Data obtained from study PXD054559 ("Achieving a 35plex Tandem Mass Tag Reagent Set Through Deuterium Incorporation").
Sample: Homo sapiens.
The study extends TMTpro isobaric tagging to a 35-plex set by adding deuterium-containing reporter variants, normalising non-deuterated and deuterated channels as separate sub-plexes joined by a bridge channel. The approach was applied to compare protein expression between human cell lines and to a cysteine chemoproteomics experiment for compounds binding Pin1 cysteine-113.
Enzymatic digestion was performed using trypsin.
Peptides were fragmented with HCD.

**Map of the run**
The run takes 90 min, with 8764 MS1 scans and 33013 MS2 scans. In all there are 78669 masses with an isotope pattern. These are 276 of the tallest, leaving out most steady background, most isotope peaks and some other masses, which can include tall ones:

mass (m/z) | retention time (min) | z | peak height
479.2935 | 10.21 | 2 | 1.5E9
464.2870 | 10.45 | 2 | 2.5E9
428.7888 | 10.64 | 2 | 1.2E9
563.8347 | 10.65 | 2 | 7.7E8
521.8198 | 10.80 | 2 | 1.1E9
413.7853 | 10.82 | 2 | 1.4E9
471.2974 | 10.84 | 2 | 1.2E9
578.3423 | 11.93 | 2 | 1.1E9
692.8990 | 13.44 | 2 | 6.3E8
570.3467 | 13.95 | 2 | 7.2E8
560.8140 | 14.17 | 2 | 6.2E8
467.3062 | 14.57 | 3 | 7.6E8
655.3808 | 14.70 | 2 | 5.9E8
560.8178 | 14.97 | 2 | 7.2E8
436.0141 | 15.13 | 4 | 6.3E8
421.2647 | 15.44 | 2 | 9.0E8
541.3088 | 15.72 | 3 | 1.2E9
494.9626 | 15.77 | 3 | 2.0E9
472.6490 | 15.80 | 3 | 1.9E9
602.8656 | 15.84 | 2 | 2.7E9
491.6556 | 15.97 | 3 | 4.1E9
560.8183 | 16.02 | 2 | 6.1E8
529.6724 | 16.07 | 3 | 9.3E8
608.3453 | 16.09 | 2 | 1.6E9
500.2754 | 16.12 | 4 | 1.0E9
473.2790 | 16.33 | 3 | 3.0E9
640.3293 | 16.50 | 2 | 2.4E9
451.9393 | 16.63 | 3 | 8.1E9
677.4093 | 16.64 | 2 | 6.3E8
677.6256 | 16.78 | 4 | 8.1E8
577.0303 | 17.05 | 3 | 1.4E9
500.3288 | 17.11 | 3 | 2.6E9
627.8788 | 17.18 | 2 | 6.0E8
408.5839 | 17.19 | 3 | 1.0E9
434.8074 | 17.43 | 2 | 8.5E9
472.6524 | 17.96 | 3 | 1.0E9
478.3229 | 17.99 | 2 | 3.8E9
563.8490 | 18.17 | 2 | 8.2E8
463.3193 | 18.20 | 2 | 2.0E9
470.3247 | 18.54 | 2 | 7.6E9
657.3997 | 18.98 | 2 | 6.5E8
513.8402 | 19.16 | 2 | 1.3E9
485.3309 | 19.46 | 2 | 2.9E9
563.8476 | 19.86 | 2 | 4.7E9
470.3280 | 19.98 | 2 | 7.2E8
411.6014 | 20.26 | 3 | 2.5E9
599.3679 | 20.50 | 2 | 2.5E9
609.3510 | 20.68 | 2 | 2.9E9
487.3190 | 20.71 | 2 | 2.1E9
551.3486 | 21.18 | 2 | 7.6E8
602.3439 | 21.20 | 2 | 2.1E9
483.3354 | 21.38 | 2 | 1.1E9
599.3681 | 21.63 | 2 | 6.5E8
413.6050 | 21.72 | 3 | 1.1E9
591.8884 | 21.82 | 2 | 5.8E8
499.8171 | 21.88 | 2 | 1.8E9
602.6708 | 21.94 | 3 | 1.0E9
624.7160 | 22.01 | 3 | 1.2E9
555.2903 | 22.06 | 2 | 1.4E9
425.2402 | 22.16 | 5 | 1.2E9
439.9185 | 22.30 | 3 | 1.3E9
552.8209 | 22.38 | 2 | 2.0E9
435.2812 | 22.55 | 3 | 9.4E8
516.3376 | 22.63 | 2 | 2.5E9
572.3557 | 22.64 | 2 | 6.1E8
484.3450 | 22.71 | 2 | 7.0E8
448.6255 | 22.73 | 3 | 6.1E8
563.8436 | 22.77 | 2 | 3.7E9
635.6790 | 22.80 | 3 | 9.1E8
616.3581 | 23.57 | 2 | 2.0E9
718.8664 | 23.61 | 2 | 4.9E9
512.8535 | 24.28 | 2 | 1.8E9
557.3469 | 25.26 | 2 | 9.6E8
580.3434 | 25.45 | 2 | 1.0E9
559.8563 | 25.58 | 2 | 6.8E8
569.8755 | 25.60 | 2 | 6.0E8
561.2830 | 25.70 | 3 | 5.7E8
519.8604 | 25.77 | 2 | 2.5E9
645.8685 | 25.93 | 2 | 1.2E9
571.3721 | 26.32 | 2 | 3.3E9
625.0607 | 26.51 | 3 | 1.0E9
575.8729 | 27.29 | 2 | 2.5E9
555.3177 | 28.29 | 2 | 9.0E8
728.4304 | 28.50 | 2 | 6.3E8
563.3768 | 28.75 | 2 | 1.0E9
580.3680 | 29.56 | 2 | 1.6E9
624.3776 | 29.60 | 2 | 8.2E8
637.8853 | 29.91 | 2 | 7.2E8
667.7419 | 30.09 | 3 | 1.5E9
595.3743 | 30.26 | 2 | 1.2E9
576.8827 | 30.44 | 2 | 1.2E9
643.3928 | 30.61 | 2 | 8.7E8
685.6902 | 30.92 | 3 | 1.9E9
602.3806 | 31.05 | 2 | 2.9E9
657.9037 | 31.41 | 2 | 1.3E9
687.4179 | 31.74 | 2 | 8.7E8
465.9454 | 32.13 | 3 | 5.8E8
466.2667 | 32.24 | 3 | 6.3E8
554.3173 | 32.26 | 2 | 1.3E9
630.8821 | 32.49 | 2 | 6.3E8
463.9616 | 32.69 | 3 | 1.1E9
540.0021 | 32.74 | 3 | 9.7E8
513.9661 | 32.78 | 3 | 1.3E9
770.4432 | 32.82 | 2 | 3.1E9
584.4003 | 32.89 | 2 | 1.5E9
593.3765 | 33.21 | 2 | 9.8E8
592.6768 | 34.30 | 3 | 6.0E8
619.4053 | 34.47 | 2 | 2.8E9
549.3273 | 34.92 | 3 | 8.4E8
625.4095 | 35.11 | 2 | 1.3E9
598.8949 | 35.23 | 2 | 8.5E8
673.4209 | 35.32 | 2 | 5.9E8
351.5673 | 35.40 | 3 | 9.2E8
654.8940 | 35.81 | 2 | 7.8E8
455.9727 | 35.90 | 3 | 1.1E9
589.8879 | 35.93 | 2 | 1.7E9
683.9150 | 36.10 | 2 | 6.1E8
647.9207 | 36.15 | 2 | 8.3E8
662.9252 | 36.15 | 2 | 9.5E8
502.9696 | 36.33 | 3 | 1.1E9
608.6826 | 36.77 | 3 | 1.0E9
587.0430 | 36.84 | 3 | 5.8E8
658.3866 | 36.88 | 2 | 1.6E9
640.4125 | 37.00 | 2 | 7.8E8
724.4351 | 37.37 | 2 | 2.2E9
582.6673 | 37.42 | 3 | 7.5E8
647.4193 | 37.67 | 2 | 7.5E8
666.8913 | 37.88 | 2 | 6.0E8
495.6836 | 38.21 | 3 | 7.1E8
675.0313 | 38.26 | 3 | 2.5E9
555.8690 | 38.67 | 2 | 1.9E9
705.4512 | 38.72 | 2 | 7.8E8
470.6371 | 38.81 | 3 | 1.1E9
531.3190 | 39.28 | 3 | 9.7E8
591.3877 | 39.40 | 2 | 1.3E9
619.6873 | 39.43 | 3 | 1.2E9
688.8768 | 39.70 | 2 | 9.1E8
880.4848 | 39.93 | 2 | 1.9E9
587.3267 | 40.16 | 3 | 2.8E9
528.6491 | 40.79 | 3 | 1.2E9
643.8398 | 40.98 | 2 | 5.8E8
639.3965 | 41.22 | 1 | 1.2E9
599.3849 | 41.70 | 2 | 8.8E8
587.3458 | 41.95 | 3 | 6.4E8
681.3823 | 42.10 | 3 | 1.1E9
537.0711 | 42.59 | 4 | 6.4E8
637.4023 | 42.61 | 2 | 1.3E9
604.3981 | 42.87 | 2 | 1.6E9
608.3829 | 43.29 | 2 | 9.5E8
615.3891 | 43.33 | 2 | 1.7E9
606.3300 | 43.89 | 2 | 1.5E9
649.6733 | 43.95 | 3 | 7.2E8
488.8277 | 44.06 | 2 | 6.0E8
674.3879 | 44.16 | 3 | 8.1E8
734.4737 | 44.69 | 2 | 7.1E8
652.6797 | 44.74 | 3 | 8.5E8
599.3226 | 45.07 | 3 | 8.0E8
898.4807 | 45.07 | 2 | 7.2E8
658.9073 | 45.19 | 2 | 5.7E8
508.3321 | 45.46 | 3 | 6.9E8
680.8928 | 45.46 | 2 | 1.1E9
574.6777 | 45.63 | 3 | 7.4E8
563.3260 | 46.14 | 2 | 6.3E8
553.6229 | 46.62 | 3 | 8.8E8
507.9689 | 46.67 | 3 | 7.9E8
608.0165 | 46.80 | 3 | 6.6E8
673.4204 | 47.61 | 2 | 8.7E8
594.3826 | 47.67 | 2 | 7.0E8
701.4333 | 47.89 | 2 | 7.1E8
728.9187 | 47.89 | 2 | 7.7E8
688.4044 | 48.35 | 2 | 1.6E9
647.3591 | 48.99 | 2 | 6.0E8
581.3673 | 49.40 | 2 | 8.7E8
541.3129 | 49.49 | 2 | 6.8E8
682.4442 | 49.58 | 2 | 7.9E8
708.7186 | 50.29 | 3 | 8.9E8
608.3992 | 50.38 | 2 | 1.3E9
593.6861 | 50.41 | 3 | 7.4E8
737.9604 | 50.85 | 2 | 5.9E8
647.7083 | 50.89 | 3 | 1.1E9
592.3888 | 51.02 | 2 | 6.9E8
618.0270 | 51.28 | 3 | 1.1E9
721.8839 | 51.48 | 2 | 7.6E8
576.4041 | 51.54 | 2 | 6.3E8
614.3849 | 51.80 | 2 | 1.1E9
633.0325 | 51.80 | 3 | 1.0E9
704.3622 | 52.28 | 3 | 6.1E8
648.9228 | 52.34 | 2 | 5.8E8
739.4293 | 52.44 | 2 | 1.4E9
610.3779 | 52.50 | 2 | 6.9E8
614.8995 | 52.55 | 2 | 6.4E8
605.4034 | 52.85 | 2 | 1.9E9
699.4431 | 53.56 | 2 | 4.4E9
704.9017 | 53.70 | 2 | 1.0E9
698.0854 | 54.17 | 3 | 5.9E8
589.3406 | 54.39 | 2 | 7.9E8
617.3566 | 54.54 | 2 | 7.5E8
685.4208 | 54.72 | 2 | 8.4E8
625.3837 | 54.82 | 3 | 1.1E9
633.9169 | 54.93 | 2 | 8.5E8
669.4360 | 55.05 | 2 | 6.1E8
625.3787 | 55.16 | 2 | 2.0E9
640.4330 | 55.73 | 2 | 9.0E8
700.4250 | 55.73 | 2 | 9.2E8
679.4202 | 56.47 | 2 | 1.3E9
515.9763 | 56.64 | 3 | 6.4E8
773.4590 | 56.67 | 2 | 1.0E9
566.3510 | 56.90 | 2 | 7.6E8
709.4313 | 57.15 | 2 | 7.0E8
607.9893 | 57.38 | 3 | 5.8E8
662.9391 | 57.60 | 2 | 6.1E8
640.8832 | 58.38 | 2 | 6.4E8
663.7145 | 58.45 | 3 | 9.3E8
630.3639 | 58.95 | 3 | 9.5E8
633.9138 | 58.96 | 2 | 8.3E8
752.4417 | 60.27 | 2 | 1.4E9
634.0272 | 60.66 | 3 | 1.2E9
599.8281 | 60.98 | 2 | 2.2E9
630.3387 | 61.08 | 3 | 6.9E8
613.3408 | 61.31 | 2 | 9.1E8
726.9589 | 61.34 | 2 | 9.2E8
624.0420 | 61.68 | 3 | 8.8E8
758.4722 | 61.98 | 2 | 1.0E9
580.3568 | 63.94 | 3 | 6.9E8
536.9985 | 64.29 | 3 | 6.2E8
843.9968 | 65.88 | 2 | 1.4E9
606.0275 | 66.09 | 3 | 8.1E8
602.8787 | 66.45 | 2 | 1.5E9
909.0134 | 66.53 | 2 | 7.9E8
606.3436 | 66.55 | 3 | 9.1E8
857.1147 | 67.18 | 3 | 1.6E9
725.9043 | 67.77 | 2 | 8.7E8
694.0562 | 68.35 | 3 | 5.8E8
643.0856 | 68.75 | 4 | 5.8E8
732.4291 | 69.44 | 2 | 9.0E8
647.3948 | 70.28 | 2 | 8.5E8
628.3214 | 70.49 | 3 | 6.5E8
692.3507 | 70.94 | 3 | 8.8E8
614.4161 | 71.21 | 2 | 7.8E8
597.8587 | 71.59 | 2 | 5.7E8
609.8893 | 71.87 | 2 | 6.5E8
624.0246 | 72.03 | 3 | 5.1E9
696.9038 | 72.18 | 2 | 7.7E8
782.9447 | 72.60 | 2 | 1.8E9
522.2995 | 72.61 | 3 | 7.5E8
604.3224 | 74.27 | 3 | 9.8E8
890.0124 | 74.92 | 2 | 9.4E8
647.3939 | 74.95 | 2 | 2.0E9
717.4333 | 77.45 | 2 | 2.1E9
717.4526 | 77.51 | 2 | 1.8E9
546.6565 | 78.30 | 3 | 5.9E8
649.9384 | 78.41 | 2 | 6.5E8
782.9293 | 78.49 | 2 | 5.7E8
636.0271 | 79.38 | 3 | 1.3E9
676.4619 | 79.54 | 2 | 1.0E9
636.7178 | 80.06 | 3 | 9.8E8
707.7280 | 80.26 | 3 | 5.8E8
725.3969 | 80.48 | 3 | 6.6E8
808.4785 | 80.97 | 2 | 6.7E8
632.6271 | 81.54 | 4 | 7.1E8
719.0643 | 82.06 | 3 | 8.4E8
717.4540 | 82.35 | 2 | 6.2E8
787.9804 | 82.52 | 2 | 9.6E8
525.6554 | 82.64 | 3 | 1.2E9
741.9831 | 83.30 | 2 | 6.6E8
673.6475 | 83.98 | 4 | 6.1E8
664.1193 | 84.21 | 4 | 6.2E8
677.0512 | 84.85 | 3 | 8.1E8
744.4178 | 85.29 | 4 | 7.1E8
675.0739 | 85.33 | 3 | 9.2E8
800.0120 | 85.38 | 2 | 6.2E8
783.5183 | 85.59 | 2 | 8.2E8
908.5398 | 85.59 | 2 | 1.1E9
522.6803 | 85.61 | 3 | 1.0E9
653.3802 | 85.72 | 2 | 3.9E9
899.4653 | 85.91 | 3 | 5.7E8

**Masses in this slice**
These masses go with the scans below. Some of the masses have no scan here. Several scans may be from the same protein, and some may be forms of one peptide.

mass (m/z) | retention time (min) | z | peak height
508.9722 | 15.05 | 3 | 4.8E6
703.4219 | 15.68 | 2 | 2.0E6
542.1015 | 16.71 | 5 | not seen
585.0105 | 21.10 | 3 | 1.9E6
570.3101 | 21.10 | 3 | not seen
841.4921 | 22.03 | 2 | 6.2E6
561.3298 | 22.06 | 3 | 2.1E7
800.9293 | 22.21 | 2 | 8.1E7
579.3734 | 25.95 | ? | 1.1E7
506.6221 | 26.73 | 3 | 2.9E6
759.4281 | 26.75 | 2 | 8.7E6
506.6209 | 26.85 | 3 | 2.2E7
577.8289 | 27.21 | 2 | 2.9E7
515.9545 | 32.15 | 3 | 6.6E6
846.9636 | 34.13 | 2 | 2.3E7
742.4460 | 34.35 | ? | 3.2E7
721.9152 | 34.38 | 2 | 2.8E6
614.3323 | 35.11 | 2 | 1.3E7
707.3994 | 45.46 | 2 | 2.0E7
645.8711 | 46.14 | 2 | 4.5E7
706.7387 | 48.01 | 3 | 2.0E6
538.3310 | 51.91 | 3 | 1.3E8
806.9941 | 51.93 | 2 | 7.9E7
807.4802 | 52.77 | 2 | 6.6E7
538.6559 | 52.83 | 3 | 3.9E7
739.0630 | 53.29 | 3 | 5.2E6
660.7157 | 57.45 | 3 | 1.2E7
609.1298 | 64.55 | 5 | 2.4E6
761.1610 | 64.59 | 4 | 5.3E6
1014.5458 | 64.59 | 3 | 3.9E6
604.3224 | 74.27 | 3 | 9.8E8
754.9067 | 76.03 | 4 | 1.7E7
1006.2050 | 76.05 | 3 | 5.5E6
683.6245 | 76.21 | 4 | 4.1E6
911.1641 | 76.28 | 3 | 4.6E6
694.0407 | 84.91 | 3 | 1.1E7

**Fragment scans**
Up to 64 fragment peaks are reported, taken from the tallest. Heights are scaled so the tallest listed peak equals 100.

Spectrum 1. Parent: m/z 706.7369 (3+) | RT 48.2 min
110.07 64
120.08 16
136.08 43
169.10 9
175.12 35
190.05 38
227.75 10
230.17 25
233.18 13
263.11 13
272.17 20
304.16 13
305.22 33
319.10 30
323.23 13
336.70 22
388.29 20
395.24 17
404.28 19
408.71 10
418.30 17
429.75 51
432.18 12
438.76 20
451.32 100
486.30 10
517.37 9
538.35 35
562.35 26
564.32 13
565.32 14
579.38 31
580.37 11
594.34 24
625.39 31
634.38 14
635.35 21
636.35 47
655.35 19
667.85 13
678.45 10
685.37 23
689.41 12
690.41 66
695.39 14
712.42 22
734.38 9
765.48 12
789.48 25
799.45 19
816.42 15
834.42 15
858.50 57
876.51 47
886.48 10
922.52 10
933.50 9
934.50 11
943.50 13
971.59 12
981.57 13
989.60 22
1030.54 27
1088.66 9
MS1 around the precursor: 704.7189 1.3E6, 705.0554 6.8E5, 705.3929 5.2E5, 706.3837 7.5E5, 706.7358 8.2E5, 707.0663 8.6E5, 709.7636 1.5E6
Sequences that fit:
1) [TMTpro]-LGSQVSLVSGSSSSSK[TMTpro] (firm, 99%)
Protein: Protein KIBRA (WWC1, Q8IX03)
Marked peaks: y1 = 451.32; b4 = 690.41; b6-H2O = 858.50; b6 = 876.51; y2 = 538.35; tag ion = 305.22; y3 = 625.39; y8 = 1030.54; b3 = 562.35; b5 = 789.48; y4 = 712.42; b7 = 989.60; y5 = 799.45; b1 = 418.30; y4-NH3 = 695.39; y7 = 943.50; b7-H2O = 971.59; y6 = 886.48; b8 = 1088.66

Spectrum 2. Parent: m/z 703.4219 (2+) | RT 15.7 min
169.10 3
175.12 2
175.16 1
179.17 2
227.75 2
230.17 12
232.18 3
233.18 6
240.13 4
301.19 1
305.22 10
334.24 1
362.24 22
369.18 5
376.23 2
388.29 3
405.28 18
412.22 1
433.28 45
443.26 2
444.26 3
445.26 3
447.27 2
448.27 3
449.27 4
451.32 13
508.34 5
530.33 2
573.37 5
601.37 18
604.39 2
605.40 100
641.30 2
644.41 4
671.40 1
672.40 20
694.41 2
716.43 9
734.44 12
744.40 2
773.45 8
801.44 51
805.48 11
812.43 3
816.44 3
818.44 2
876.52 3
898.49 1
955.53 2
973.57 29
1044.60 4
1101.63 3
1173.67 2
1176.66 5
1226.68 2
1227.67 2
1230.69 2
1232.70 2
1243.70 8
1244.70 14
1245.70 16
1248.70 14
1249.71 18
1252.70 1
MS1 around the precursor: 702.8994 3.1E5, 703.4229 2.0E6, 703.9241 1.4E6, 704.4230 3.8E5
Sequences that fit:
1) [TMTpro]-GAPAAEPGK[TMTpro] (firm, 99%)
Protein: Isoform 4 of Inhibitor of nuclear factor kappa-B kinase-interacting protein (IKBIP, Q70UQ0-4) (or a close relative)
Marked peaks: y3 = 605.40; b6 = 801.44; b2 = 433.28; y7 = 973.57; b1 = 362.24; b5 = 672.40; a2 = 405.28; b4 = 601.37; y1 = 451.32; y4 = 734.44; y5 = 805.48; tag ion = 305.22; y4-H2O = 716.43; a6 = 773.45; a4 = 573.37; internal PAAE = 369.18; y2 = 508.34; internal APA = 240.13; a5 = 644.41; y8 = 1044.60; internal AP = 169.10; y6 = 876.52; b8 = 955.53; b3 = 530.33; precursor-H2O^2 = 694.41; b7 = 898.49; a1 = 334.24

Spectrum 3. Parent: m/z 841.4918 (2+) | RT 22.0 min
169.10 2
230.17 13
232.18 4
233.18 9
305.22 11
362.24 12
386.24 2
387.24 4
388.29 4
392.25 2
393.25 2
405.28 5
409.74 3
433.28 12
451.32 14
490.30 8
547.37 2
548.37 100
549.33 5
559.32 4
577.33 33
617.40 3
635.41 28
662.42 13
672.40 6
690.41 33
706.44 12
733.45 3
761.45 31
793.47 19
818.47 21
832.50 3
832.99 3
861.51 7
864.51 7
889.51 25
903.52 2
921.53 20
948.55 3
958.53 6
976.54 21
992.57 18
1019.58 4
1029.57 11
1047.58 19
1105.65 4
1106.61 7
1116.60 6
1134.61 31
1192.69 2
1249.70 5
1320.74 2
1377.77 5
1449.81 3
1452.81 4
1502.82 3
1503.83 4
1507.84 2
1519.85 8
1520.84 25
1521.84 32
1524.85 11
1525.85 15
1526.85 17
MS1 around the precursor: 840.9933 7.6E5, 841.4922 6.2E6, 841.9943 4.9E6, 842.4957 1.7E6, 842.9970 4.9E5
Sequences that fit:
1) [TMTpro]-GAGSIAGASASPK[TMTpro] (firm, 99%)
Protein: Desmoplakin (DSP, P15924)
Marked peaks: y2 = 548.37; b4 = 577.33; b5 = 690.41; b6 = 761.45; b11 = 1134.61; y3 = 635.41; b8 = 889.51; b9 = 976.54; b7 = 818.47; y7 = 921.53; b10 = 1047.58; y5 = 793.47; y8 = 992.57; y1 = 451.32; a5 = 662.42; b2 = 433.28; b1 = 362.24; y4 = 706.44; b10-H2O = 1029.57; tag ion = 305.22; b3 = 490.30; a11 = 1106.61; y6 = 864.51; a8 = 861.51; b11-H2O = 1116.60; b5-H2O = 672.40; b9-H2O = 958.53; a4 = 549.33; a2 = 405.28; y11 = 1249.70; a10 = 1019.58; b4-H2O = 559.32; y9 = 1105.65; a9 = 948.55; y3-H2O = 617.40; a6 = 733.45; y12 = 1320.74; y10 = 1192.69; y7-H2O = 903.52

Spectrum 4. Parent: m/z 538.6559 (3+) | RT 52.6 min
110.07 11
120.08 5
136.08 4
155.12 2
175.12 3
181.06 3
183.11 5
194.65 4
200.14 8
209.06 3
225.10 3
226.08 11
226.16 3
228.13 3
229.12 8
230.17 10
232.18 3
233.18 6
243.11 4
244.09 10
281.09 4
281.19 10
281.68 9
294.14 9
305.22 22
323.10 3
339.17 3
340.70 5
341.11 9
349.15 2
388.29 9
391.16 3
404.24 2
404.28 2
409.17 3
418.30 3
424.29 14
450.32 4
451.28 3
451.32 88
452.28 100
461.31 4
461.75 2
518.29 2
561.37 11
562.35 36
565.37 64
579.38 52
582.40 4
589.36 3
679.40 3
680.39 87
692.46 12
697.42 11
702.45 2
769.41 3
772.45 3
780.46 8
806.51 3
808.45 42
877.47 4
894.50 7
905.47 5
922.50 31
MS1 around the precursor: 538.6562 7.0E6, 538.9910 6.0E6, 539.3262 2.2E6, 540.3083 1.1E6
Sequences that fit:
1) [TMTpro]-FLDQNLQK[TMTpro] (firm, 99%)
Protein: Desmoplakin (DSP, P15924)
Marked peaks: b1 = 452.28; y1 = 451.32; b3 = 680.39; b2 = 565.37; y2 = 579.38; b4 = 808.45; y2-NH3 = 562.35; b5 = 922.50; tag ion = 305.22; a1 = 424.29; y3 = 692.46; y2-H2O = 561.37; internal DQ = 244.09; y2-NH3^2 = 281.68; internal NL-CO = 200.14; internal LD = 229.12; a4 = 780.46; a5 = 894.50; imm(F) = 120.08; b5-NH3 = 905.47; internal QN = 243.11; y1^2 = 226.16; y4 = 806.51; internal NL = 228.13

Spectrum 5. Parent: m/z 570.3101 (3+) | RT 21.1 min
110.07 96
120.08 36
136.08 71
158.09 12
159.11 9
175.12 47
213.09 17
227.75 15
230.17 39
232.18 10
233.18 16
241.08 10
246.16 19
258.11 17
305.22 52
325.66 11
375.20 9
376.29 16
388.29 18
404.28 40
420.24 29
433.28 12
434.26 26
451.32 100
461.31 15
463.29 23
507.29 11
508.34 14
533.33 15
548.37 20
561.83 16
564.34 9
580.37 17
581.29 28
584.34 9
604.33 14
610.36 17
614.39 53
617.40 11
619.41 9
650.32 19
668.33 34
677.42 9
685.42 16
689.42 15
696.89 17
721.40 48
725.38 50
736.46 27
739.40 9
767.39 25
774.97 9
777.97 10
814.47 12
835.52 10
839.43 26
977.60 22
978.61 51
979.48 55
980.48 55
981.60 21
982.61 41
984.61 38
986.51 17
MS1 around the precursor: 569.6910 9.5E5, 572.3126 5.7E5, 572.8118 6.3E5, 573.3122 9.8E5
Sequences that fit:
1) [TMTpro]-EM[Oxidation]SVQEAYK[TMTpro] (firm, 99%)
Protein: Desmoplakin (DSP, P15924)
Marked peaks: y1 = 451.32; imm(Y) = 136.08; y2 = 614.39; tag ion = 305.22; b3 = 668.33; b2 = 581.29; b1 = 434.26; b4 = 767.39; b3-H2O = 650.32; y3 = 685.42; b3-CH4SO = 604.33; y4 = 814.47; a4 = 739.40

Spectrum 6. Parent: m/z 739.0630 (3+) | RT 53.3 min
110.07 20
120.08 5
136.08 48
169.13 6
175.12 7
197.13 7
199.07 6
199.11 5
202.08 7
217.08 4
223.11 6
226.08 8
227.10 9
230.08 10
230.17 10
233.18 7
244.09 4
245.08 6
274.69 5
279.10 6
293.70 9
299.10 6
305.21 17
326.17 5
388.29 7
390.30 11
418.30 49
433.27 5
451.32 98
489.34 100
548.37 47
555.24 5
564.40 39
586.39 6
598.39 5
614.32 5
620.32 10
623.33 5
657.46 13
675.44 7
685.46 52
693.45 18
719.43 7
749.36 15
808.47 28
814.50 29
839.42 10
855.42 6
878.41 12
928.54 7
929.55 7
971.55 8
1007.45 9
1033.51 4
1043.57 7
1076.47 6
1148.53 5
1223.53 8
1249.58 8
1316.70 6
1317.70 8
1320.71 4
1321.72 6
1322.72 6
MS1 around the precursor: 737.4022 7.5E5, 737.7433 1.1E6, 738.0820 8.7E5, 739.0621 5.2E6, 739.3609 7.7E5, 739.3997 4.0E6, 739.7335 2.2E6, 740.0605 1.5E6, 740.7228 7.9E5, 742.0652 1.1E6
Sequences that fit:
1) [TMTpro]-IAPVENDNSYDELK[TMTpro] (firm, 99%)
Protein: Proteasome activator complex subunit 4 (PSME4, Q14997)
Marked peaks: b2 = 489.34; y1 = 451.32; b4 = 685.46; b1 = 418.30; imm(Y) = 136.08; y2 = 564.40; b5 = 814.50; y4 = 808.47; y3 = 693.45; tag ion = 305.21; a4 = 657.46; a1 = 390.30; internal ND = 230.08; internal EN-H2O = 226.08; y5 = 971.55; internal NS = 202.08; b7 = 1043.57; b6 iso1 = 929.55; y3-H2O = 675.44; b6 = 928.54; internal PV = 197.13; b3 = 586.39; internal DE = 245.08; y12-NH3^2 = 855.42; internal PV-CO = 169.13; internal YD = 279.10; internal PVE = 326.17; internal PVEND = 555.24; internal DE-CO = 217.08; internal EN = 244.09

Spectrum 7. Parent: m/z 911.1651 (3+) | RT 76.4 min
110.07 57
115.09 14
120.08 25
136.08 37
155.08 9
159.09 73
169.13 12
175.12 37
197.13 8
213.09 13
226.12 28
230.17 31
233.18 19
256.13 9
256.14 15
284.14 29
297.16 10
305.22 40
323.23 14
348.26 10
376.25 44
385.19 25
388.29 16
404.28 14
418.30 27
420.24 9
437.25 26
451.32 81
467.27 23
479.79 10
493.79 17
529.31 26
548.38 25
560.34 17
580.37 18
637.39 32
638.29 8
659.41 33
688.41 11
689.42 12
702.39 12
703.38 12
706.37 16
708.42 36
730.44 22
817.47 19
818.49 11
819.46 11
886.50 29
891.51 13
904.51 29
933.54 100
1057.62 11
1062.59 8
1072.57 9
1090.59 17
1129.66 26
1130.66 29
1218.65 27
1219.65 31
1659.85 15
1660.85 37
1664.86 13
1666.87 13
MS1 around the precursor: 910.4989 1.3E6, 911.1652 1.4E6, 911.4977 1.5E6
Sequences that fit:
1) [TMTpro]-APSVASSWQPWTPVPQAGEK[TMTpro] (firm, 99%)
Protein: Pleckstrin homology domain-containing family A member 2 (PLEKHA2, Q9HB19)
Marked peaks: y6 = 933.54; y1 = 451.32; imm(W) = 159.09; b1 = 376.25; tag ion = 305.22; y4 = 708.42; b4 = 659.41; y3 = 637.39; b9 iso1 = 1219.65; b7-H2O = 886.50; internal PW = 284.14; y8 iso1 = 1130.66; b7 = 904.51; internal QP = 226.12; b9 = 1218.65; y8 = 1129.66; internal PWT = 385.19; y6^2 = 467.27; b5 = 730.44; b6 = 817.47; y2 = 580.37; b8 = 1090.59; b3 = 560.34; internal PW-CO = 256.14; internal PV-CO = 169.13; y5-NH3 = 819.46; internal PQA = 297.16; a1 = 348.26; a8 = 1062.59; internal PV = 197.13

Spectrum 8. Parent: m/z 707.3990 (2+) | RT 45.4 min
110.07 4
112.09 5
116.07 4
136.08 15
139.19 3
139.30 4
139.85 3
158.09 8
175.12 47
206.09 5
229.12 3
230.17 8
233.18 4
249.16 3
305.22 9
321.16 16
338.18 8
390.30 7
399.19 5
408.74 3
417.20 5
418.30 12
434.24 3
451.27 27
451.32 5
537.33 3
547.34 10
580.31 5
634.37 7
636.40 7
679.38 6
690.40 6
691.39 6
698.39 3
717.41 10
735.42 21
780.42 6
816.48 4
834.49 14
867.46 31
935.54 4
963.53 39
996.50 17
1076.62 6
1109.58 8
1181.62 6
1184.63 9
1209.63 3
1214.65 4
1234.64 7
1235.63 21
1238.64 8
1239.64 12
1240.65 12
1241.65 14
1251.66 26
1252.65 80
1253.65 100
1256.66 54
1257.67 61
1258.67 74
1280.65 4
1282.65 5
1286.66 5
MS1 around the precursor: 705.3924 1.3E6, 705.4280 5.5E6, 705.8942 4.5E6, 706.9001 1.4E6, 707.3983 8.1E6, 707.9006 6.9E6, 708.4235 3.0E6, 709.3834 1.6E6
Sequences that fit:
1) [TMTpro]-LESTVEIYR (firm, 99%)
Protein: Protein Hook homolog 1 (HOOK1, Q9UJC3)
Marked peaks: y1 = 175.12; b6 = 963.53; y7 = 867.46; y3 = 451.27; b4 = 735.42; y8 = 996.50; y2-NH3 = 321.16; imm(Y) = 136.08; b5 = 834.49; b1 = 418.30; b4-H2O = 717.41; b2 = 547.34; tag ion = 305.22; y2 = 338.18; y1-NH3 = 158.09; b3 = 634.37; a1 = 390.30; b7 = 1076.62; y6 = 780.42; y5 = 679.38; y4 = 580.31; imm(R-NH3) = 112.09; internal ESTV = 417.20; b5-H2O = 816.48; a6 = 935.54; precursor-H2O^2 = 698.39

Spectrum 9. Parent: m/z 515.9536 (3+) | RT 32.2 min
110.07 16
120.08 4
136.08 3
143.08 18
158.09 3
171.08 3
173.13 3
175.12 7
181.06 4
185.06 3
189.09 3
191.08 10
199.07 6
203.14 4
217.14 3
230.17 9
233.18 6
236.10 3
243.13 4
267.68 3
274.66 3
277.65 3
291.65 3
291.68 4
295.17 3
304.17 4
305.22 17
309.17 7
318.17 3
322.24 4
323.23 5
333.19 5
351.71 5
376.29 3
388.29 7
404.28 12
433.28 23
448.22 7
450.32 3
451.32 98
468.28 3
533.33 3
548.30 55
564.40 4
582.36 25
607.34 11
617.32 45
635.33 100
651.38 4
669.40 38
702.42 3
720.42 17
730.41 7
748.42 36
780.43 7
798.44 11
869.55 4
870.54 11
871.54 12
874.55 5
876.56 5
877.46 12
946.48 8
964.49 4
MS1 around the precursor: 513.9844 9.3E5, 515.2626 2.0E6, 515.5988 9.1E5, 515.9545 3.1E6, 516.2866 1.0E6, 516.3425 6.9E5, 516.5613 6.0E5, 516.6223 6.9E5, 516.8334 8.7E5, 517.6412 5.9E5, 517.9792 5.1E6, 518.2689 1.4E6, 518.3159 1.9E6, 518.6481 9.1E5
Sequences that fit:
1) [TMTpro]-QDSLESMK[TMTpro] (firm, 99%)
Protein: Desmoplakin (DSP, P15924)
Marked peaks: b3 = 635.33; y1 = 451.32; b2 = 548.30; b3-H2O = 617.32; y3 = 669.40; b4 = 748.42; y2 = 582.36; b1 = 433.28; tag ion = 305.22; a4 = 720.42; b5 = 877.46; y4 = 798.44; a3 = 607.34; b6-H2O = 946.48; y4-H2O = 780.43; b4-H2O = 730.41; internal LE = 243.13; b6 = 964.49; y2^2 = 291.68; y3-H2O = 651.38

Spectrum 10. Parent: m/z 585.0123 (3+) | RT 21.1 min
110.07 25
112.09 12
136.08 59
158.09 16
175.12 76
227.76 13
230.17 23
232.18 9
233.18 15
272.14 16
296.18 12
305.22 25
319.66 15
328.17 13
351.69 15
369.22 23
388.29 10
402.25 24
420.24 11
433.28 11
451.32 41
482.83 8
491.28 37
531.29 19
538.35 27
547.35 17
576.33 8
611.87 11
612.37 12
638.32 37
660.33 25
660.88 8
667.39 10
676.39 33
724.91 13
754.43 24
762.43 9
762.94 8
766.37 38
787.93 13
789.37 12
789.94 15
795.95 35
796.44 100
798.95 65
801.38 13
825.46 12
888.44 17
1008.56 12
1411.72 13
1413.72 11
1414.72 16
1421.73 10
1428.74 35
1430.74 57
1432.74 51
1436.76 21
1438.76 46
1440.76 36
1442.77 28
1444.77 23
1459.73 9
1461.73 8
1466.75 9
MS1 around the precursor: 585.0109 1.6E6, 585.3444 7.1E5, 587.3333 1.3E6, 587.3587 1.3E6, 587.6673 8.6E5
Sequences that fit:
1) [TMTpro]-QK[TMTpro]VEEELNR (good, 90%)
Protein: Desmoplakin (DSP, P15924)
Marked peaks: y1 = 175.12; b6^2 = 676.39; y5 = 660.33; tag ion = 305.22; y3 = 402.25; y4 = 531.29; y7 = 888.44; b4^2 = 547.35; y1-NH3 = 158.09; y2-NH3 = 272.14; b8^2 = 789.94; imm(R-NH3) = 112.09; b5^2 iso1 = 612.37; y6 = 789.37; b5^2 = 611.87; b1 = 433.28; b6-H2O^2 = 667.39; y8^2 = 660.88; b3^2 = 482.83

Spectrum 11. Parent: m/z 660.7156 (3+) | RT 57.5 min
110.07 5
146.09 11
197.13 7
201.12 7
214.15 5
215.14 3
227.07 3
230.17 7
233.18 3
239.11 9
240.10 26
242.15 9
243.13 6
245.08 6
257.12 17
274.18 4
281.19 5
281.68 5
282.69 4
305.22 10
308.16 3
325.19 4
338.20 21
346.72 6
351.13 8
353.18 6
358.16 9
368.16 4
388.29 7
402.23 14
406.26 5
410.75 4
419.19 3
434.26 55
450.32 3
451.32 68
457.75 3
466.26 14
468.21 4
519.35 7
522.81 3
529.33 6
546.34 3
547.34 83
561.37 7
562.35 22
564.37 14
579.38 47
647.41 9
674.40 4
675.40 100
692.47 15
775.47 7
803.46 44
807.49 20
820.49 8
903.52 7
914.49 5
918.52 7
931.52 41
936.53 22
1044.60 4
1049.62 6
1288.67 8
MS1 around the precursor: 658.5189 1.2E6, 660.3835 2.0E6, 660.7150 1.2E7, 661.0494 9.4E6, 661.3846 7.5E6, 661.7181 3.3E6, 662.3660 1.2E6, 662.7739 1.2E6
Sequences that fit:
1) [TMTpro]-ELQQQIEDLQK[TMTpro] (firm, 99%)
Protein: Protein Hook homolog 1 (HOOK1, Q9UJC3)
Marked peaks: b3 = 675.40; b2 = 547.34; y1 = 451.32; b1 = 434.26; y2 = 579.38; b4 = 803.46; b5 = 931.52; y5 = 936.53; y2-NH3 = 562.35; y4 = 807.49; internal QQ = 257.12; tag ion = 305.22; a3 = 647.41; internal LQ = 242.15; internal IED = 358.16; b8 = 1288.67; a2 = 519.35; y2-H2O = 561.37; a4 = 775.47; y5-H2O = 918.52; a5 = 903.52; internal ED = 245.08; b2-H2O = 529.33; y6 = 1049.62; internal IE = 243.13; b5-NH3 = 914.49; internal LQ-CO = 214.15; y2-NH3^2 = 281.68; a1 = 406.26; b6 = 1044.60; internal IE-CO = 215.14; internal ED-H2O = 227.07

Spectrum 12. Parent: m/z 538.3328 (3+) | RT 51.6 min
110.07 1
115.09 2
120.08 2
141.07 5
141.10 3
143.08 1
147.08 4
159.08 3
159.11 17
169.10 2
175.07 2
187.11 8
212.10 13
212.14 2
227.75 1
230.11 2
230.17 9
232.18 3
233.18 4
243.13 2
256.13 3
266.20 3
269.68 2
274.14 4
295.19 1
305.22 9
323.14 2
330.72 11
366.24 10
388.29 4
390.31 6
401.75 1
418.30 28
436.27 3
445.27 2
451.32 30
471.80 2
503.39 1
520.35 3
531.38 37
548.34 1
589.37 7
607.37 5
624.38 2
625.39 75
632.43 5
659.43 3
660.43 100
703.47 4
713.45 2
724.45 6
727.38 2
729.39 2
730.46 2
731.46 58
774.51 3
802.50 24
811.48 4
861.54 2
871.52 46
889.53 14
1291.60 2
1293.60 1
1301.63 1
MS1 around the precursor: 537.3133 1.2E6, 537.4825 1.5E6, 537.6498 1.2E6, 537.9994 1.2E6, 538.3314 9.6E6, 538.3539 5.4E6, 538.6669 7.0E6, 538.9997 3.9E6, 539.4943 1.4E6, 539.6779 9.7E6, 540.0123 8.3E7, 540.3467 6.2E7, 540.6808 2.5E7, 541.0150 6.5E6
Sequences that fit:
1) [TMTpro]-LLEAASVSSK[TMTpro] (firm, 99%)
Protein: Desmoplakin (DSP, P15924)
Marked peaks: b3 = 660.43; y3 = 625.39; b4 = 731.46; b6-H2O = 871.52; b2 = 531.38; y1 = 451.32; b1 = 418.30; b5 = 802.50; internal SV-CO = 159.11; b6 = 889.53; internal AAS-H2O = 212.10; tag ion = 305.22; internal SV = 187.11; a1 = 390.31; y4 = 724.45; y3-H2O = 607.37; a3 = 632.43; internal AS-H2O = 141.07; y5 = 811.48; internal SS-CO = 147.08; a4 = 703.47; internal SVS = 274.14; internal SVS-H2O = 256.13; y2-H2O = 520.35; a5 = 774.51; internal AS = 159.08; b4-H2O = 713.45; a6 = 861.54; internal SS = 175.07; internal LE = 243.13; y2^2 = 269.68; internal AAS = 230.11; internal SV-H2O = 169.10; internal AA-CO = 115.09; internal AA = 143.08; a2 = 503.39

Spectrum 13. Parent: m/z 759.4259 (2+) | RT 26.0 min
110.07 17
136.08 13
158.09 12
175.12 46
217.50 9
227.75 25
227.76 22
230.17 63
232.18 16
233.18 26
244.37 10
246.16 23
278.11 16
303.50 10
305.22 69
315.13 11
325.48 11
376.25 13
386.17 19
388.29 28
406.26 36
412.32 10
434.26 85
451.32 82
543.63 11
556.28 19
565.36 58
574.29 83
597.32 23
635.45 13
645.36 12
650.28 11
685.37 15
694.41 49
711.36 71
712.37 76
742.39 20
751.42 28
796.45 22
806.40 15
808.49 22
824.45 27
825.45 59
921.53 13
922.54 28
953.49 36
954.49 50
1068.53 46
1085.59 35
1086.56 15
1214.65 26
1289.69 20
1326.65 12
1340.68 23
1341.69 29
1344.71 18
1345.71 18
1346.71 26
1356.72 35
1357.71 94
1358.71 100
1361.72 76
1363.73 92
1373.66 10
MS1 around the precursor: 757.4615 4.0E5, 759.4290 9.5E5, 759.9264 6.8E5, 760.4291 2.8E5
Sequences that fit:
1) [TMTpro]-EYNIENK[TMTpro] (firm, 99%)
Protein: Isoform 4 of Inhibitor of nuclear factor kappa-B kinase-interacting protein (IKBIP, Q70UQ0-4)
Marked peaks: b1 = 434.26; y1 = 451.32; b3 = 711.36; tag ion = 305.22; y2 = 565.36; y3 = 694.41; b5 = 953.49; a1 = 406.26; b4 = 824.45; b2 = 597.32; a4 = 796.45; y5 = 921.53; imm(Y) = 136.08

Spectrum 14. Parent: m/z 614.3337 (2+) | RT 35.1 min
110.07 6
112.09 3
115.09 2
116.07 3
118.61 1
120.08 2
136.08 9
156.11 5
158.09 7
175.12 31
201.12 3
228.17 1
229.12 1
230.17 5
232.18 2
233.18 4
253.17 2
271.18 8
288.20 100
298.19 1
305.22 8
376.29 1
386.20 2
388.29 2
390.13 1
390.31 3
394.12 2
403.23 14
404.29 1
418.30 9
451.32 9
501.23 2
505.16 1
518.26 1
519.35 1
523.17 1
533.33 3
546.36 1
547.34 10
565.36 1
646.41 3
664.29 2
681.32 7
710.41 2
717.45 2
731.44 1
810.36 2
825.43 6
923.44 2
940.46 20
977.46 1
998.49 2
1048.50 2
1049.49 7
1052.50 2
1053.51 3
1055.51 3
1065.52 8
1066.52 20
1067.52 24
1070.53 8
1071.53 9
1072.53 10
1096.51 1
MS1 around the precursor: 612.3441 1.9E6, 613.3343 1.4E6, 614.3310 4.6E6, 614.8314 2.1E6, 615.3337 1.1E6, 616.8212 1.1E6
Sequences that fit:
1) [TMTpro]-LEYDDLR (firm, 99%)
Protein: Desmoplakin (DSP, P15924)
Marked peaks: y2 = 288.20; y1 = 175.12; b5 = 940.46; y3 = 403.23; b2 = 547.34; b1 = 418.30; imm(Y) = 136.08; y2-NH3 = 271.18; tag ion = 305.22; y1-NH3 = 158.09; y5 = 681.32; b4 = 825.43; imm(R-NH3) = 112.09; a1 = 390.31; internal DL-CO = 201.12; y6 = 810.36; internal YDD = 394.12; b3 = 710.41; y3-NH3 = 386.20; y5-NH3 = 664.29; y4-NH3 = 501.23; internal DL = 229.12; internal EYDD = 523.17; y4 = 518.26; a2 = 519.35

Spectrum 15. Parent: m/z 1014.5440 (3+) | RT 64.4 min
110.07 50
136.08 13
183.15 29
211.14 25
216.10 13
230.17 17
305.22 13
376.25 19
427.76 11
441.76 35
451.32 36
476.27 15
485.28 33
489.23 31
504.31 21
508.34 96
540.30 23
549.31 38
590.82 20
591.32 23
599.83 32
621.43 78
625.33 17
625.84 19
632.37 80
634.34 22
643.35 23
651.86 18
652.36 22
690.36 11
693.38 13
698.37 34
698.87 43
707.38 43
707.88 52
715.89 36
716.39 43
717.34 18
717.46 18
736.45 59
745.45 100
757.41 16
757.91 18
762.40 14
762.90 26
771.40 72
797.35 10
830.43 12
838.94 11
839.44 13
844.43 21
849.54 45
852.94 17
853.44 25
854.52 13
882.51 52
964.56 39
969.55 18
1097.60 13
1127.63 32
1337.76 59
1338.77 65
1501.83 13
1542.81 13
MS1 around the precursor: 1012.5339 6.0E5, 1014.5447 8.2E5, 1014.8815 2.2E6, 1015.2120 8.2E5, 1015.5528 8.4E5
Sequences that fit:
1) [TMTpro]-AQQIHSQTSQQYPLYDLDLGK[TMTpro] (firm, 99%)
Protein: Desmoplakin (DSP, P15924)
Marked peaks: b4 = 745.45; y2 = 508.34; b3 = 632.37; y3 = 621.43; b11^2 = 771.40; y9 iso1 = 1338.77; y4 = 736.45; y9 = 1337.76; b5 = 882.51; b10^2 iso1 = 707.88; imm(H) = 110.07; y5 = 849.54; b10-H2O^2 iso1 = 698.87; b10^2 = 707.38; y6 = 964.56; b7^2 = 549.31; y1 = 451.32; b5^2 = 441.76; b10-H2O^2 = 698.37; b6^2 = 485.28; b8^2 = 599.83; y7 = 1127.63; internal PLYD = 489.23; internal PL-CO = 183.15; b11-NH3^2 = 762.90; b12^2 iso1 = 853.44; internal PL = 211.14; b7-H2O^2 = 540.30; b8-H2O^2 iso1 = 591.32; b9^2 = 643.35; b9-H2O^2 = 634.34; b12-NH3^2 = 844.43; b2 = 504.31; b8-H2O^2 = 590.82; b1 = 376.25; internal PLYDLD = 717.34; a4 = 717.46; b6 = 969.55; b12^2 = 852.94; b6-H2O^2 = 476.27; b11-H2O^2 = 762.40; internal SQ = 216.10; tag ion = 305.22; a5 = 854.52; imm(Y) = 136.08; b7 = 1097.60

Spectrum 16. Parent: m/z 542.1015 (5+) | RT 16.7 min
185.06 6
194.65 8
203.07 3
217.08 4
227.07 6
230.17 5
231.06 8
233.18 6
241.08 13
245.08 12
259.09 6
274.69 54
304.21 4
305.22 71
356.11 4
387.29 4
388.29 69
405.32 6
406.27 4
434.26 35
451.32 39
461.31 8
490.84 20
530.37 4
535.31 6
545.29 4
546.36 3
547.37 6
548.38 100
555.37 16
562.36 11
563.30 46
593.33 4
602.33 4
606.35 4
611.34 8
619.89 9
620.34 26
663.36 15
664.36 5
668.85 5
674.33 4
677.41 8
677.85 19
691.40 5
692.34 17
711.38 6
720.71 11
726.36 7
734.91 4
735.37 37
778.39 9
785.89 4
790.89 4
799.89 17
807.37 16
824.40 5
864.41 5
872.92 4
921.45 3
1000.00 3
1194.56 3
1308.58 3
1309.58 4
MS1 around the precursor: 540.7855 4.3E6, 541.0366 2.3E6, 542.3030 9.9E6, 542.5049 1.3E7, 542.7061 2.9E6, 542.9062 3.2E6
Sequences that fit:
1) [TMTpro]-EEENK[TMTpro]DDEEK[TMTpro]PK[TMTpro] (good, 90%)
Protein: Putative heat shock protein HSP 90-beta 2 (HSP90AB2P, Q58FF8)
Marked peaks: y2 = 548.38; tag ion = 305.22; y2^2 = 274.69; b2 = 563.30; y1 = 451.32; b1 = 434.26; y3^2 = 490.84; b3 = 692.34; y4^2 = 555.37; internal K[TMTpro]DD = 663.36; internal EE-H2O = 241.08; internal DE = 245.08; internal EK[TMTpro] = 562.36; y5^2 = 619.89; y6^2 = 677.41; b5-NH3^2 = 611.34; internal DD = 231.06; b7-NH3^2 = 726.36; internal EE = 259.09; internal DE-H2O = 227.07; a2 = 535.31; a3 = 664.36; b6-NH3^2 = 668.85; b8-NH3^2 = 790.89; y7^2 = 734.91; b2-H2O = 545.29; y2-H2O = 530.37; b3-H2O = 674.33; internal DE-CO = 217.08; a1 = 406.27; y4-H2O^2 = 546.36; internal DD-CO = 203.07

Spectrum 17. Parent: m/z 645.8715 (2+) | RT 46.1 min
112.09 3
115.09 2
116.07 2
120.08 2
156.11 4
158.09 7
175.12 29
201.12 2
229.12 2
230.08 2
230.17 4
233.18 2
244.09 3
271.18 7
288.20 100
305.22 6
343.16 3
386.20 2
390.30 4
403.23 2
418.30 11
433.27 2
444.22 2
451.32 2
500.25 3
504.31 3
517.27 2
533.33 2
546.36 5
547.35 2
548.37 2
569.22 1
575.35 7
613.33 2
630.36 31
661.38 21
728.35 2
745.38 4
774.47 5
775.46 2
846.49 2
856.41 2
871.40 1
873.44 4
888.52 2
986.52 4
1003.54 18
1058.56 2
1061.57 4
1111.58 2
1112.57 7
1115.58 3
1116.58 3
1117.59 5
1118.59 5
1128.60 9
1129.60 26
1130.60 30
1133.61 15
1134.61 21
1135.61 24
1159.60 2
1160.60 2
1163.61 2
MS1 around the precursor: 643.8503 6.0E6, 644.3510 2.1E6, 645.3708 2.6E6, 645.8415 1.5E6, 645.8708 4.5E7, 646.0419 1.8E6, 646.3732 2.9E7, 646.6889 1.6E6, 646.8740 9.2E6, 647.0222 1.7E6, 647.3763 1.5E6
Sequences that fit:
1) [TMTpro]-LQDLNDLR (firm, 99%)
Protein: Protein Hook homolog 1 (HOOK1, Q9UJC3)
Marked peaks: y2 = 288.20; y5 = 630.36; y1 = 175.12; b3 = 661.38; b6 = 1003.54; b1 = 418.30; y1-NH3 = 158.09; y2-NH3 = 271.18; tag ion = 305.22; b2 = 546.36; b4 = 774.47; y7 = 873.44; a1 = 390.30; y6 = 745.38; internal DLN = 343.16; y4-NH3 = 500.25; internal QD = 244.09; imm(R-NH3) = 112.09; y3 = 403.23; y5-NH3 = 613.33; y4 = 517.27; y3-NH3 = 386.20; internal DL-CO = 201.12; internal ND = 230.08; y7-NH3 = 856.41; internal DL = 229.12; y6-NH3 = 728.35

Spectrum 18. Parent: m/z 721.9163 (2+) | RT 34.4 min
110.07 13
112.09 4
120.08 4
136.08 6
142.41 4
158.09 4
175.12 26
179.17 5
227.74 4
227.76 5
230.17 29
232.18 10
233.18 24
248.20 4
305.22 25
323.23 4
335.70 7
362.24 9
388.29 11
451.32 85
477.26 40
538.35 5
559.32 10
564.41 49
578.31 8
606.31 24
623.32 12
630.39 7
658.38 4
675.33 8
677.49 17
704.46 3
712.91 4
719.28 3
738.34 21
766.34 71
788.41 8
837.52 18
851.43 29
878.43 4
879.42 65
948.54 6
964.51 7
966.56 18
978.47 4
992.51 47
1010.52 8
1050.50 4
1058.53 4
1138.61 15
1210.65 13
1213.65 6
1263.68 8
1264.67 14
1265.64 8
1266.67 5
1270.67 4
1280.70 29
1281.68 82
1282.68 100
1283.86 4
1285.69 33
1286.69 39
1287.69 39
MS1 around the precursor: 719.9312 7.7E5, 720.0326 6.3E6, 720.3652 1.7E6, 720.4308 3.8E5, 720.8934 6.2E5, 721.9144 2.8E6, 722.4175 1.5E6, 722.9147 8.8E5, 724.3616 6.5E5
Sequences that fit:
1) [TMTpro]-GDEC[Carbamidomethyl]ILK[TMTpro] (firm, 99%)
Protein: Desmoplakin (DSP, P15924)
Marked peaks: y1 = 451.32; b4 = 766.34; b5 = 879.42; y2 = 564.41; b6 = 992.51; b2 = 477.26; a5 = 851.43; tag ion = 305.22; b3 = 606.31; a4 = 738.34; y4 = 837.52; y5 = 966.56; y3 = 677.49; b1 = 362.24; a3 = 578.31; a6 = 964.51; precursor-H2O^2 = 712.91

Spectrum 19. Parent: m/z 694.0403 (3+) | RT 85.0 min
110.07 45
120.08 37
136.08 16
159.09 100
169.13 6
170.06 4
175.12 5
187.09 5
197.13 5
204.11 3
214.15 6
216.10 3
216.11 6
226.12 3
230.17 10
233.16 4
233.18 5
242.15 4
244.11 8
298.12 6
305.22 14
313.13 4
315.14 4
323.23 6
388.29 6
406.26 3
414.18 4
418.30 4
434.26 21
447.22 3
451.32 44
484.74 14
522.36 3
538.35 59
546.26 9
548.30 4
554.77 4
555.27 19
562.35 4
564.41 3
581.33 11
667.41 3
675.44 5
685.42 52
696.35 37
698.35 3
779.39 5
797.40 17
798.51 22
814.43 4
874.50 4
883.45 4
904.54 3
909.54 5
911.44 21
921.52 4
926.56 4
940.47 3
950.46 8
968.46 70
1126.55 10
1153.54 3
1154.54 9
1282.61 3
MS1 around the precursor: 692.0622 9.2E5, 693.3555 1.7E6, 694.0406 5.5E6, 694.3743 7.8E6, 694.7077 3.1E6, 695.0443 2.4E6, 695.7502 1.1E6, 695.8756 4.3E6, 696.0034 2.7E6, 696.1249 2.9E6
Sequences that fit:
1) [TMTpro]-EFDTNGWQLFSK[TMTpro] (firm, 99%)
Protein: Sentrin-specific protease 1 (SENP1, Q9P0U3)
Marked peaks: imm(W) = 159.09; b6 = 968.46; y2 = 538.35; y3 = 685.42; y1 = 451.32; imm(F) = 120.08; b3 = 696.35; y4 = 798.51; b1 = 434.26; b5 = 911.44; b4 = 797.40; tag ion = 305.22; b2 = 581.33; a7 = 1126.55; b7 = 1154.54; b6-H2O = 950.46; internal GW = 244.11; internal QL-CO = 214.15; internal GW-CO = 216.11; y5-NH3 = 909.54; b4-H2O = 779.39; y5 = 926.56; internal WQ = 315.14; a5 = 883.45; internal QL = 242.15; b8 = 1282.61; y3-H2O = 667.41; a6 = 940.47; a1 = 406.26; internal TN = 216.10

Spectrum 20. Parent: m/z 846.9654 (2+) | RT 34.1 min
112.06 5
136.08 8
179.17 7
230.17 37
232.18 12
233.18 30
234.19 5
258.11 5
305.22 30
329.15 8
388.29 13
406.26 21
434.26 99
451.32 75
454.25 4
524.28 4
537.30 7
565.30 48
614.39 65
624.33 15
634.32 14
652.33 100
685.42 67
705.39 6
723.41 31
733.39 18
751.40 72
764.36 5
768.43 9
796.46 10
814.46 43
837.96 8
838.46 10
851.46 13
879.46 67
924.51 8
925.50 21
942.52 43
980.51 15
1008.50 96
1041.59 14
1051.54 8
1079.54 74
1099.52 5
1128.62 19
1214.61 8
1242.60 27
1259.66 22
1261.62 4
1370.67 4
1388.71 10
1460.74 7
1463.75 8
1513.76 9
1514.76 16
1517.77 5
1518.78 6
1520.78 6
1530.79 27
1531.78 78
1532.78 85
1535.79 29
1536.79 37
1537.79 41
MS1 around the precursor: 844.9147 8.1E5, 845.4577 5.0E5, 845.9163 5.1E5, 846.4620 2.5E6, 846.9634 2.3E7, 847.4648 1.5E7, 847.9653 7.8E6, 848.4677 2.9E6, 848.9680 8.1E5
Against scan 5, this peptide measures about 15.99 Da lighter. Recurring here: scan 5's b1, y1, y2, y3 and y4. Shifted by that mass: scan 5's b2 to 565.30, b3 to 652.33, b4 to 751.40.
Sequences that fit:
1) [TMTpro]-EMSVQEAYK[TMTpro] (firm, 99%)
Protein: Desmoplakin (DSP, P15924)
Marked peaks: b3 = 652.33; b1 = 434.26; b6 = 1008.50; y1 = 451.32; b7 = 1079.54; b4 = 751.40; b5 = 879.46; y3 = 685.42; y2 = 614.39; b2 = 565.30; y5 = 942.52; y4 = 814.46; a4 = 723.41; tag ion = 305.22; b8 = 1242.60; y8 = 1259.66; y5-NH3 = 925.50; a1 = 406.26; y7 = 1128.62; b4-H2O = 733.39; a6 = 980.51; a3 = 624.33; b3-H2O = 634.32; y6 = 1041.59; a5 = 851.46; y4-H2O = 796.46; precursor-NH3^2 = 838.46; a8 = 1214.61; precursor-H2O^2 = 837.96; a7 = 1051.54; imm(Y) = 136.08; internal QEA = 329.15; y5-H2O = 924.51; a2 = 537.30; internal QE = 258.11

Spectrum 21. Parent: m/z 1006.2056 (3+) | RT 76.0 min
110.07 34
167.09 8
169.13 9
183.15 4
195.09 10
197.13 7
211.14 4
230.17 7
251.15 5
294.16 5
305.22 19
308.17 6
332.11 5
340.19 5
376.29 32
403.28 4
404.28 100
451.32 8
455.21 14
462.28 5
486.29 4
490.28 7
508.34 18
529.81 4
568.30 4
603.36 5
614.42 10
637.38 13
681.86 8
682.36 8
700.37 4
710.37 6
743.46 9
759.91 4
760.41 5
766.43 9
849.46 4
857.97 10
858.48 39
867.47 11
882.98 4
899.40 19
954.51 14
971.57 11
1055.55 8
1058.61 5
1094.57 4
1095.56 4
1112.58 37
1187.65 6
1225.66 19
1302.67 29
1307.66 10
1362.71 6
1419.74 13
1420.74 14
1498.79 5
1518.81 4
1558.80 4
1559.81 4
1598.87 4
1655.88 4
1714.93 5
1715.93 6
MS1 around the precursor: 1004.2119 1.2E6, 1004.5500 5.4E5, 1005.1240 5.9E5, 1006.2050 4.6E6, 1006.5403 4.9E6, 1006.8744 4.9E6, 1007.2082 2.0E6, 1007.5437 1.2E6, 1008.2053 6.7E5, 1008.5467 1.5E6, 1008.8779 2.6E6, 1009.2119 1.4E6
Sequences that fit:
1) [TMTpro]-VPLEDLSEDPVVGHLGTSTEEGK[TMTpro] (firm, 99%)
Protein: tRNA (guanine-N(7)-)-methyltransferase (METTL1, Q9UBP6)
Marked peaks: b1 = 404.28; b5 = 858.48; y8 = 1112.58; imm(H) = 110.07; a1 = 376.29; b9 = 1302.67; tag ion = 305.22; y9 = 1225.66; y2 = 508.34; internal PLED = 455.21; y11 iso1 = 1420.74; y6 = 954.51; y11 = 1419.74; y3 = 637.38; b6 = 971.57; y5 = 867.47; internal GH = 195.09; y14^2 = 857.97; b3 = 614.42; b4 = 743.46; internal PV-CO = 169.13; y4 = 766.43; y10^2 iso1 = 682.36; internal GH-CO = 167.09; y1 = 451.32; y10^2 = 681.86; y7 = 1055.55; internal PV = 197.13; internal PVVGH = 490.28; y14 iso1 = 1715.93; internal GHL = 308.17; y10 = 1362.71; b8 = 1187.65; y11^2 = 710.37; b7 = 1058.61; internal PLE = 340.19; y12^2 iso1 = 760.41; internal VGH = 294.16; internal SED = 332.11; internal PVVGHL = 603.36; y14 = 1714.93; internal HL = 251.15; b11 = 1498.79; internal PLEDL = 568.30; y5-H2O = 849.46; internal PL-CO = 183.15; y12^2 = 759.91; y12 = 1518.81; internal PL = 211.14; y8-NH3 = 1095.56; y8-H2O = 1094.57

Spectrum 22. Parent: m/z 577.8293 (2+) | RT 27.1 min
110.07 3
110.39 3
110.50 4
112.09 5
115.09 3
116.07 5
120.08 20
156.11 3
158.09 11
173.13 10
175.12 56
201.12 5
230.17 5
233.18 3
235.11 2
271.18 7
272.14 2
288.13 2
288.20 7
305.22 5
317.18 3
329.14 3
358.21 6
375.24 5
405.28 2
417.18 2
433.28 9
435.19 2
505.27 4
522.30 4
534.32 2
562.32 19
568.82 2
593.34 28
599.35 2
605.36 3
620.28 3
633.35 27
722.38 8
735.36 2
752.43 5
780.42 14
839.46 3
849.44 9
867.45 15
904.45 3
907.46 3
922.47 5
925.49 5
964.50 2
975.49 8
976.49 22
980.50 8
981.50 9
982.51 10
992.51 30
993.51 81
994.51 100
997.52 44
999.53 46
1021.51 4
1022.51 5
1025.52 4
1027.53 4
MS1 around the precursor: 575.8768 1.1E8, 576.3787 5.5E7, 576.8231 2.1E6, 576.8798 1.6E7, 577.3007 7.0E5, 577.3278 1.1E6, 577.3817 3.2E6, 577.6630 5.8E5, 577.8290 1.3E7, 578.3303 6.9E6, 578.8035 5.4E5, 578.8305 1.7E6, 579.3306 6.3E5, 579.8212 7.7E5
Sequences that fit:
1) [TMTpro]-QEAFSIR (firm, 99%)
Protein: Desmoplakin (DSP, P15924)
Marked peaks: y1 = 175.12; y5 = 593.34; b3 = 633.35; imm(F) = 120.08; b2 = 562.32; b5 = 867.45; b4 = 780.42; y1-NH3 = 158.09; b5-H2O = 849.44; b1 = 433.28; y6 = 722.38; y2-NH3 = 271.18; y2 = 288.20; y3-NH3 = 358.21; a4 = 752.43; tag ion = 305.22; y3 = 375.24; imm(R-NH3) = 112.09; y4 = 522.30; y4-NH3 = 505.27; a3 = 605.36; a5 = 839.46; a2 = 534.32; precursor-H2O^2 = 568.82; a1 = 405.28; internal EAFS = 435.19

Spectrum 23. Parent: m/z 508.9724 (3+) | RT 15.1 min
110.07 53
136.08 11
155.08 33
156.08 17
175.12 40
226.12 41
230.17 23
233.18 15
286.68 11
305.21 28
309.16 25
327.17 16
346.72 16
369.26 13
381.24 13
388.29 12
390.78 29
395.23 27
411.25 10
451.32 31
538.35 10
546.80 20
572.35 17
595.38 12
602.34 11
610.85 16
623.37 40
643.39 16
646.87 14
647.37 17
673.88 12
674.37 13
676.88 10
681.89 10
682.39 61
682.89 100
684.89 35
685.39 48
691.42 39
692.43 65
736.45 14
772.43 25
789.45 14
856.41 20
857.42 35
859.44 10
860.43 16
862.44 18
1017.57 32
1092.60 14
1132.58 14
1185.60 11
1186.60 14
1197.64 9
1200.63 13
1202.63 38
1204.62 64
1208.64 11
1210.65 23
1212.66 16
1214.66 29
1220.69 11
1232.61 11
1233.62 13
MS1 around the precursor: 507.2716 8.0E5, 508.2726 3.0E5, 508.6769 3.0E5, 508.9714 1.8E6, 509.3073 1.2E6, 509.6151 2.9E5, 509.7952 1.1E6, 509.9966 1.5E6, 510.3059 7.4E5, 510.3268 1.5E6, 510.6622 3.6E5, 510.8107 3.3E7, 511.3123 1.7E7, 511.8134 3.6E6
Sequences that fit:
1) [TMTpro]-RQAELDGK[TMTpro] (good, 95%)
Protein: Desmoplakin (DSP, P15924)
Marked peaks: y3 = 623.37; b6 = 1017.57; y1 = 451.32; tag ion = 305.21; b4^2 = 395.23; b4-NH3 = 772.43; b2-NH3 = 572.35; b3-NH3 = 643.39; y4 = 736.45; b4 = 789.45; b2-NH3^2 = 286.68

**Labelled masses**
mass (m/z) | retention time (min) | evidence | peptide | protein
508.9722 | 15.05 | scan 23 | [TMTpro]-RQAELDGK[TMTpro] | DSP
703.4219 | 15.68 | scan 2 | [TMTpro]-GAPAAEPGK[TMTpro] | IKBIP (or a close relative)
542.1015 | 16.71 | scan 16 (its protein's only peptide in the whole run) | [TMTpro]-EEENK[TMTpro]DDEEK[TMTpro]PK[TMTpro] | HSP90AB2P (rests on one peptide)
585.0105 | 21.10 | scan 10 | [TMTpro]-QK[TMTpro]VEEELNR | DSP
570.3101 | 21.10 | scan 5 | [TMTpro]-EM[Oxidation]SVQEAYK[TMTpro] | DSP
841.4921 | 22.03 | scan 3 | [TMTpro]-GAGSIAGASASPK[TMTpro] | DSP
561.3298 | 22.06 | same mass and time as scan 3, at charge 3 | [TMTpro]-GAGSIAGASASPK[TMTpro] | DSP
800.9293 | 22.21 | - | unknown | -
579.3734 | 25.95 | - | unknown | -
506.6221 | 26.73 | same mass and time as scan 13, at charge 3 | [TMTpro]-EYNIENK[TMTpro] | IKBIP
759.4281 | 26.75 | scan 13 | [TMTpro]-EYNIENK[TMTpro] | IKBIP
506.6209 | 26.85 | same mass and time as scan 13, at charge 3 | [TMTpro]-EYNIENK[TMTpro] | IKBIP
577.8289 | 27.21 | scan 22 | [TMTpro]-QEAFSIR | DSP
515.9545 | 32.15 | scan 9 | [TMTpro]-QDSLESMK[TMTpro] | DSP
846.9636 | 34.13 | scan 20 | [TMTpro]-EMSVQEAYK[TMTpro] | DSP
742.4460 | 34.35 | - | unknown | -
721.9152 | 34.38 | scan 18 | [TMTpro]-GDEC[Carbamidomethyl]ILK[TMTpro] | DSP
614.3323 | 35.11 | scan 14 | [TMTpro]-LEYDDLR | DSP
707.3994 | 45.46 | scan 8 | [TMTpro]-LESTVEIYR | HOOK1
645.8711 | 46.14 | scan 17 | [TMTpro]-LQDLNDLR | HOOK1
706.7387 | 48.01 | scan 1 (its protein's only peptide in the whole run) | [TMTpro]-LGSQVSLVSGSSSSSK[TMTpro] | WWC1 (rests on one peptide)
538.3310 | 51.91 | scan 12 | [TMTpro]-LLEAASVSSK[TMTpro] | DSP
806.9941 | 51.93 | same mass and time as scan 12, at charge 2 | [TMTpro]-LLEAASVSSK[TMTpro] | DSP
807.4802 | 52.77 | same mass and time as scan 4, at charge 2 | [TMTpro]-FLDQNLQK[TMTpro] | DSP
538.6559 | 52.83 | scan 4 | [TMTpro]-FLDQNLQK[TMTpro] | DSP
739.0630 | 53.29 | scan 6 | [TMTpro]-IAPVENDNSYDELK[TMTpro] | PSME4
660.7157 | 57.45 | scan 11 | [TMTpro]-ELQQQIEDLQK[TMTpro] | HOOK1
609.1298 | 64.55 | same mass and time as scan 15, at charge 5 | [TMTpro]-AQQIHSQTSQQYPLYDLDLGK[TMTpro] | DSP
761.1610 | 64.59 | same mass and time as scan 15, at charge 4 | [TMTpro]-AQQIHSQTSQQYPLYDLDLGK[TMTpro] | DSP
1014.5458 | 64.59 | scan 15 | [TMTpro]-AQQIHSQTSQQYPLYDLDLGK[TMTpro] | DSP
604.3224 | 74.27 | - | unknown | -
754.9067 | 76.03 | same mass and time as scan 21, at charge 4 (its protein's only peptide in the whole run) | [TMTpro]-VPLEDLSEDPVVGHLGTSTEEGK[TMTpro] | METTL1 (rests on one peptide)
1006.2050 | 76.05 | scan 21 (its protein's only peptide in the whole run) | [TMTpro]-VPLEDLSEDPVVGHLGTSTEEGK[TMTpro] | METTL1 (rests on one peptide)
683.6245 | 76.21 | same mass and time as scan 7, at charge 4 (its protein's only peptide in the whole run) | [TMTpro]-APSVASSWQPWTPVPQAGEK[TMTpro] | PLEKHA2 (rests on one peptide)
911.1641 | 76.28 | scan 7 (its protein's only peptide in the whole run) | [TMTpro]-APSVASSWQPWTPVPQAGEK[TMTpro] | PLEKHA2 (rests on one peptide)
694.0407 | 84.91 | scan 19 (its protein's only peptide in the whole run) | [TMTpro]-EFDTNGWQLFSK[TMTpro] | SENP1 (rests on one peptide)

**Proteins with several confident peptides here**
- Scans 2 and 13: 2 peptides of Isoform 4 of Inhibitor of nuclear factor kappa-B kinase-interacting protein (IKBIP, Q70UQ0-4). These scans cover residues 14-22 and 365-371 of its 377 residues. 1 of the peptides could also come from a close relative.
- Scans 3, 4, 5, 9, 10, 12, 14, 15, 18, 20, 22 and 23: 11 peptides of Desmoplakin (DSP, P15924). These scans cover residues 309-315, 479-485, 835-855, 909-916, 1057-1064, 1084-1091, 1571-1579, 1729-1735, 2014-2026, 2476-2484 and 2802-2811 of its 2871 residues.
- Scans 8, 11 and 17: 3 peptides of Protein Hook homolog 1 (HOOK1, Q9UJC3). These scans cover residues 319-327, 330-337 and 519-529 of its 728 residues.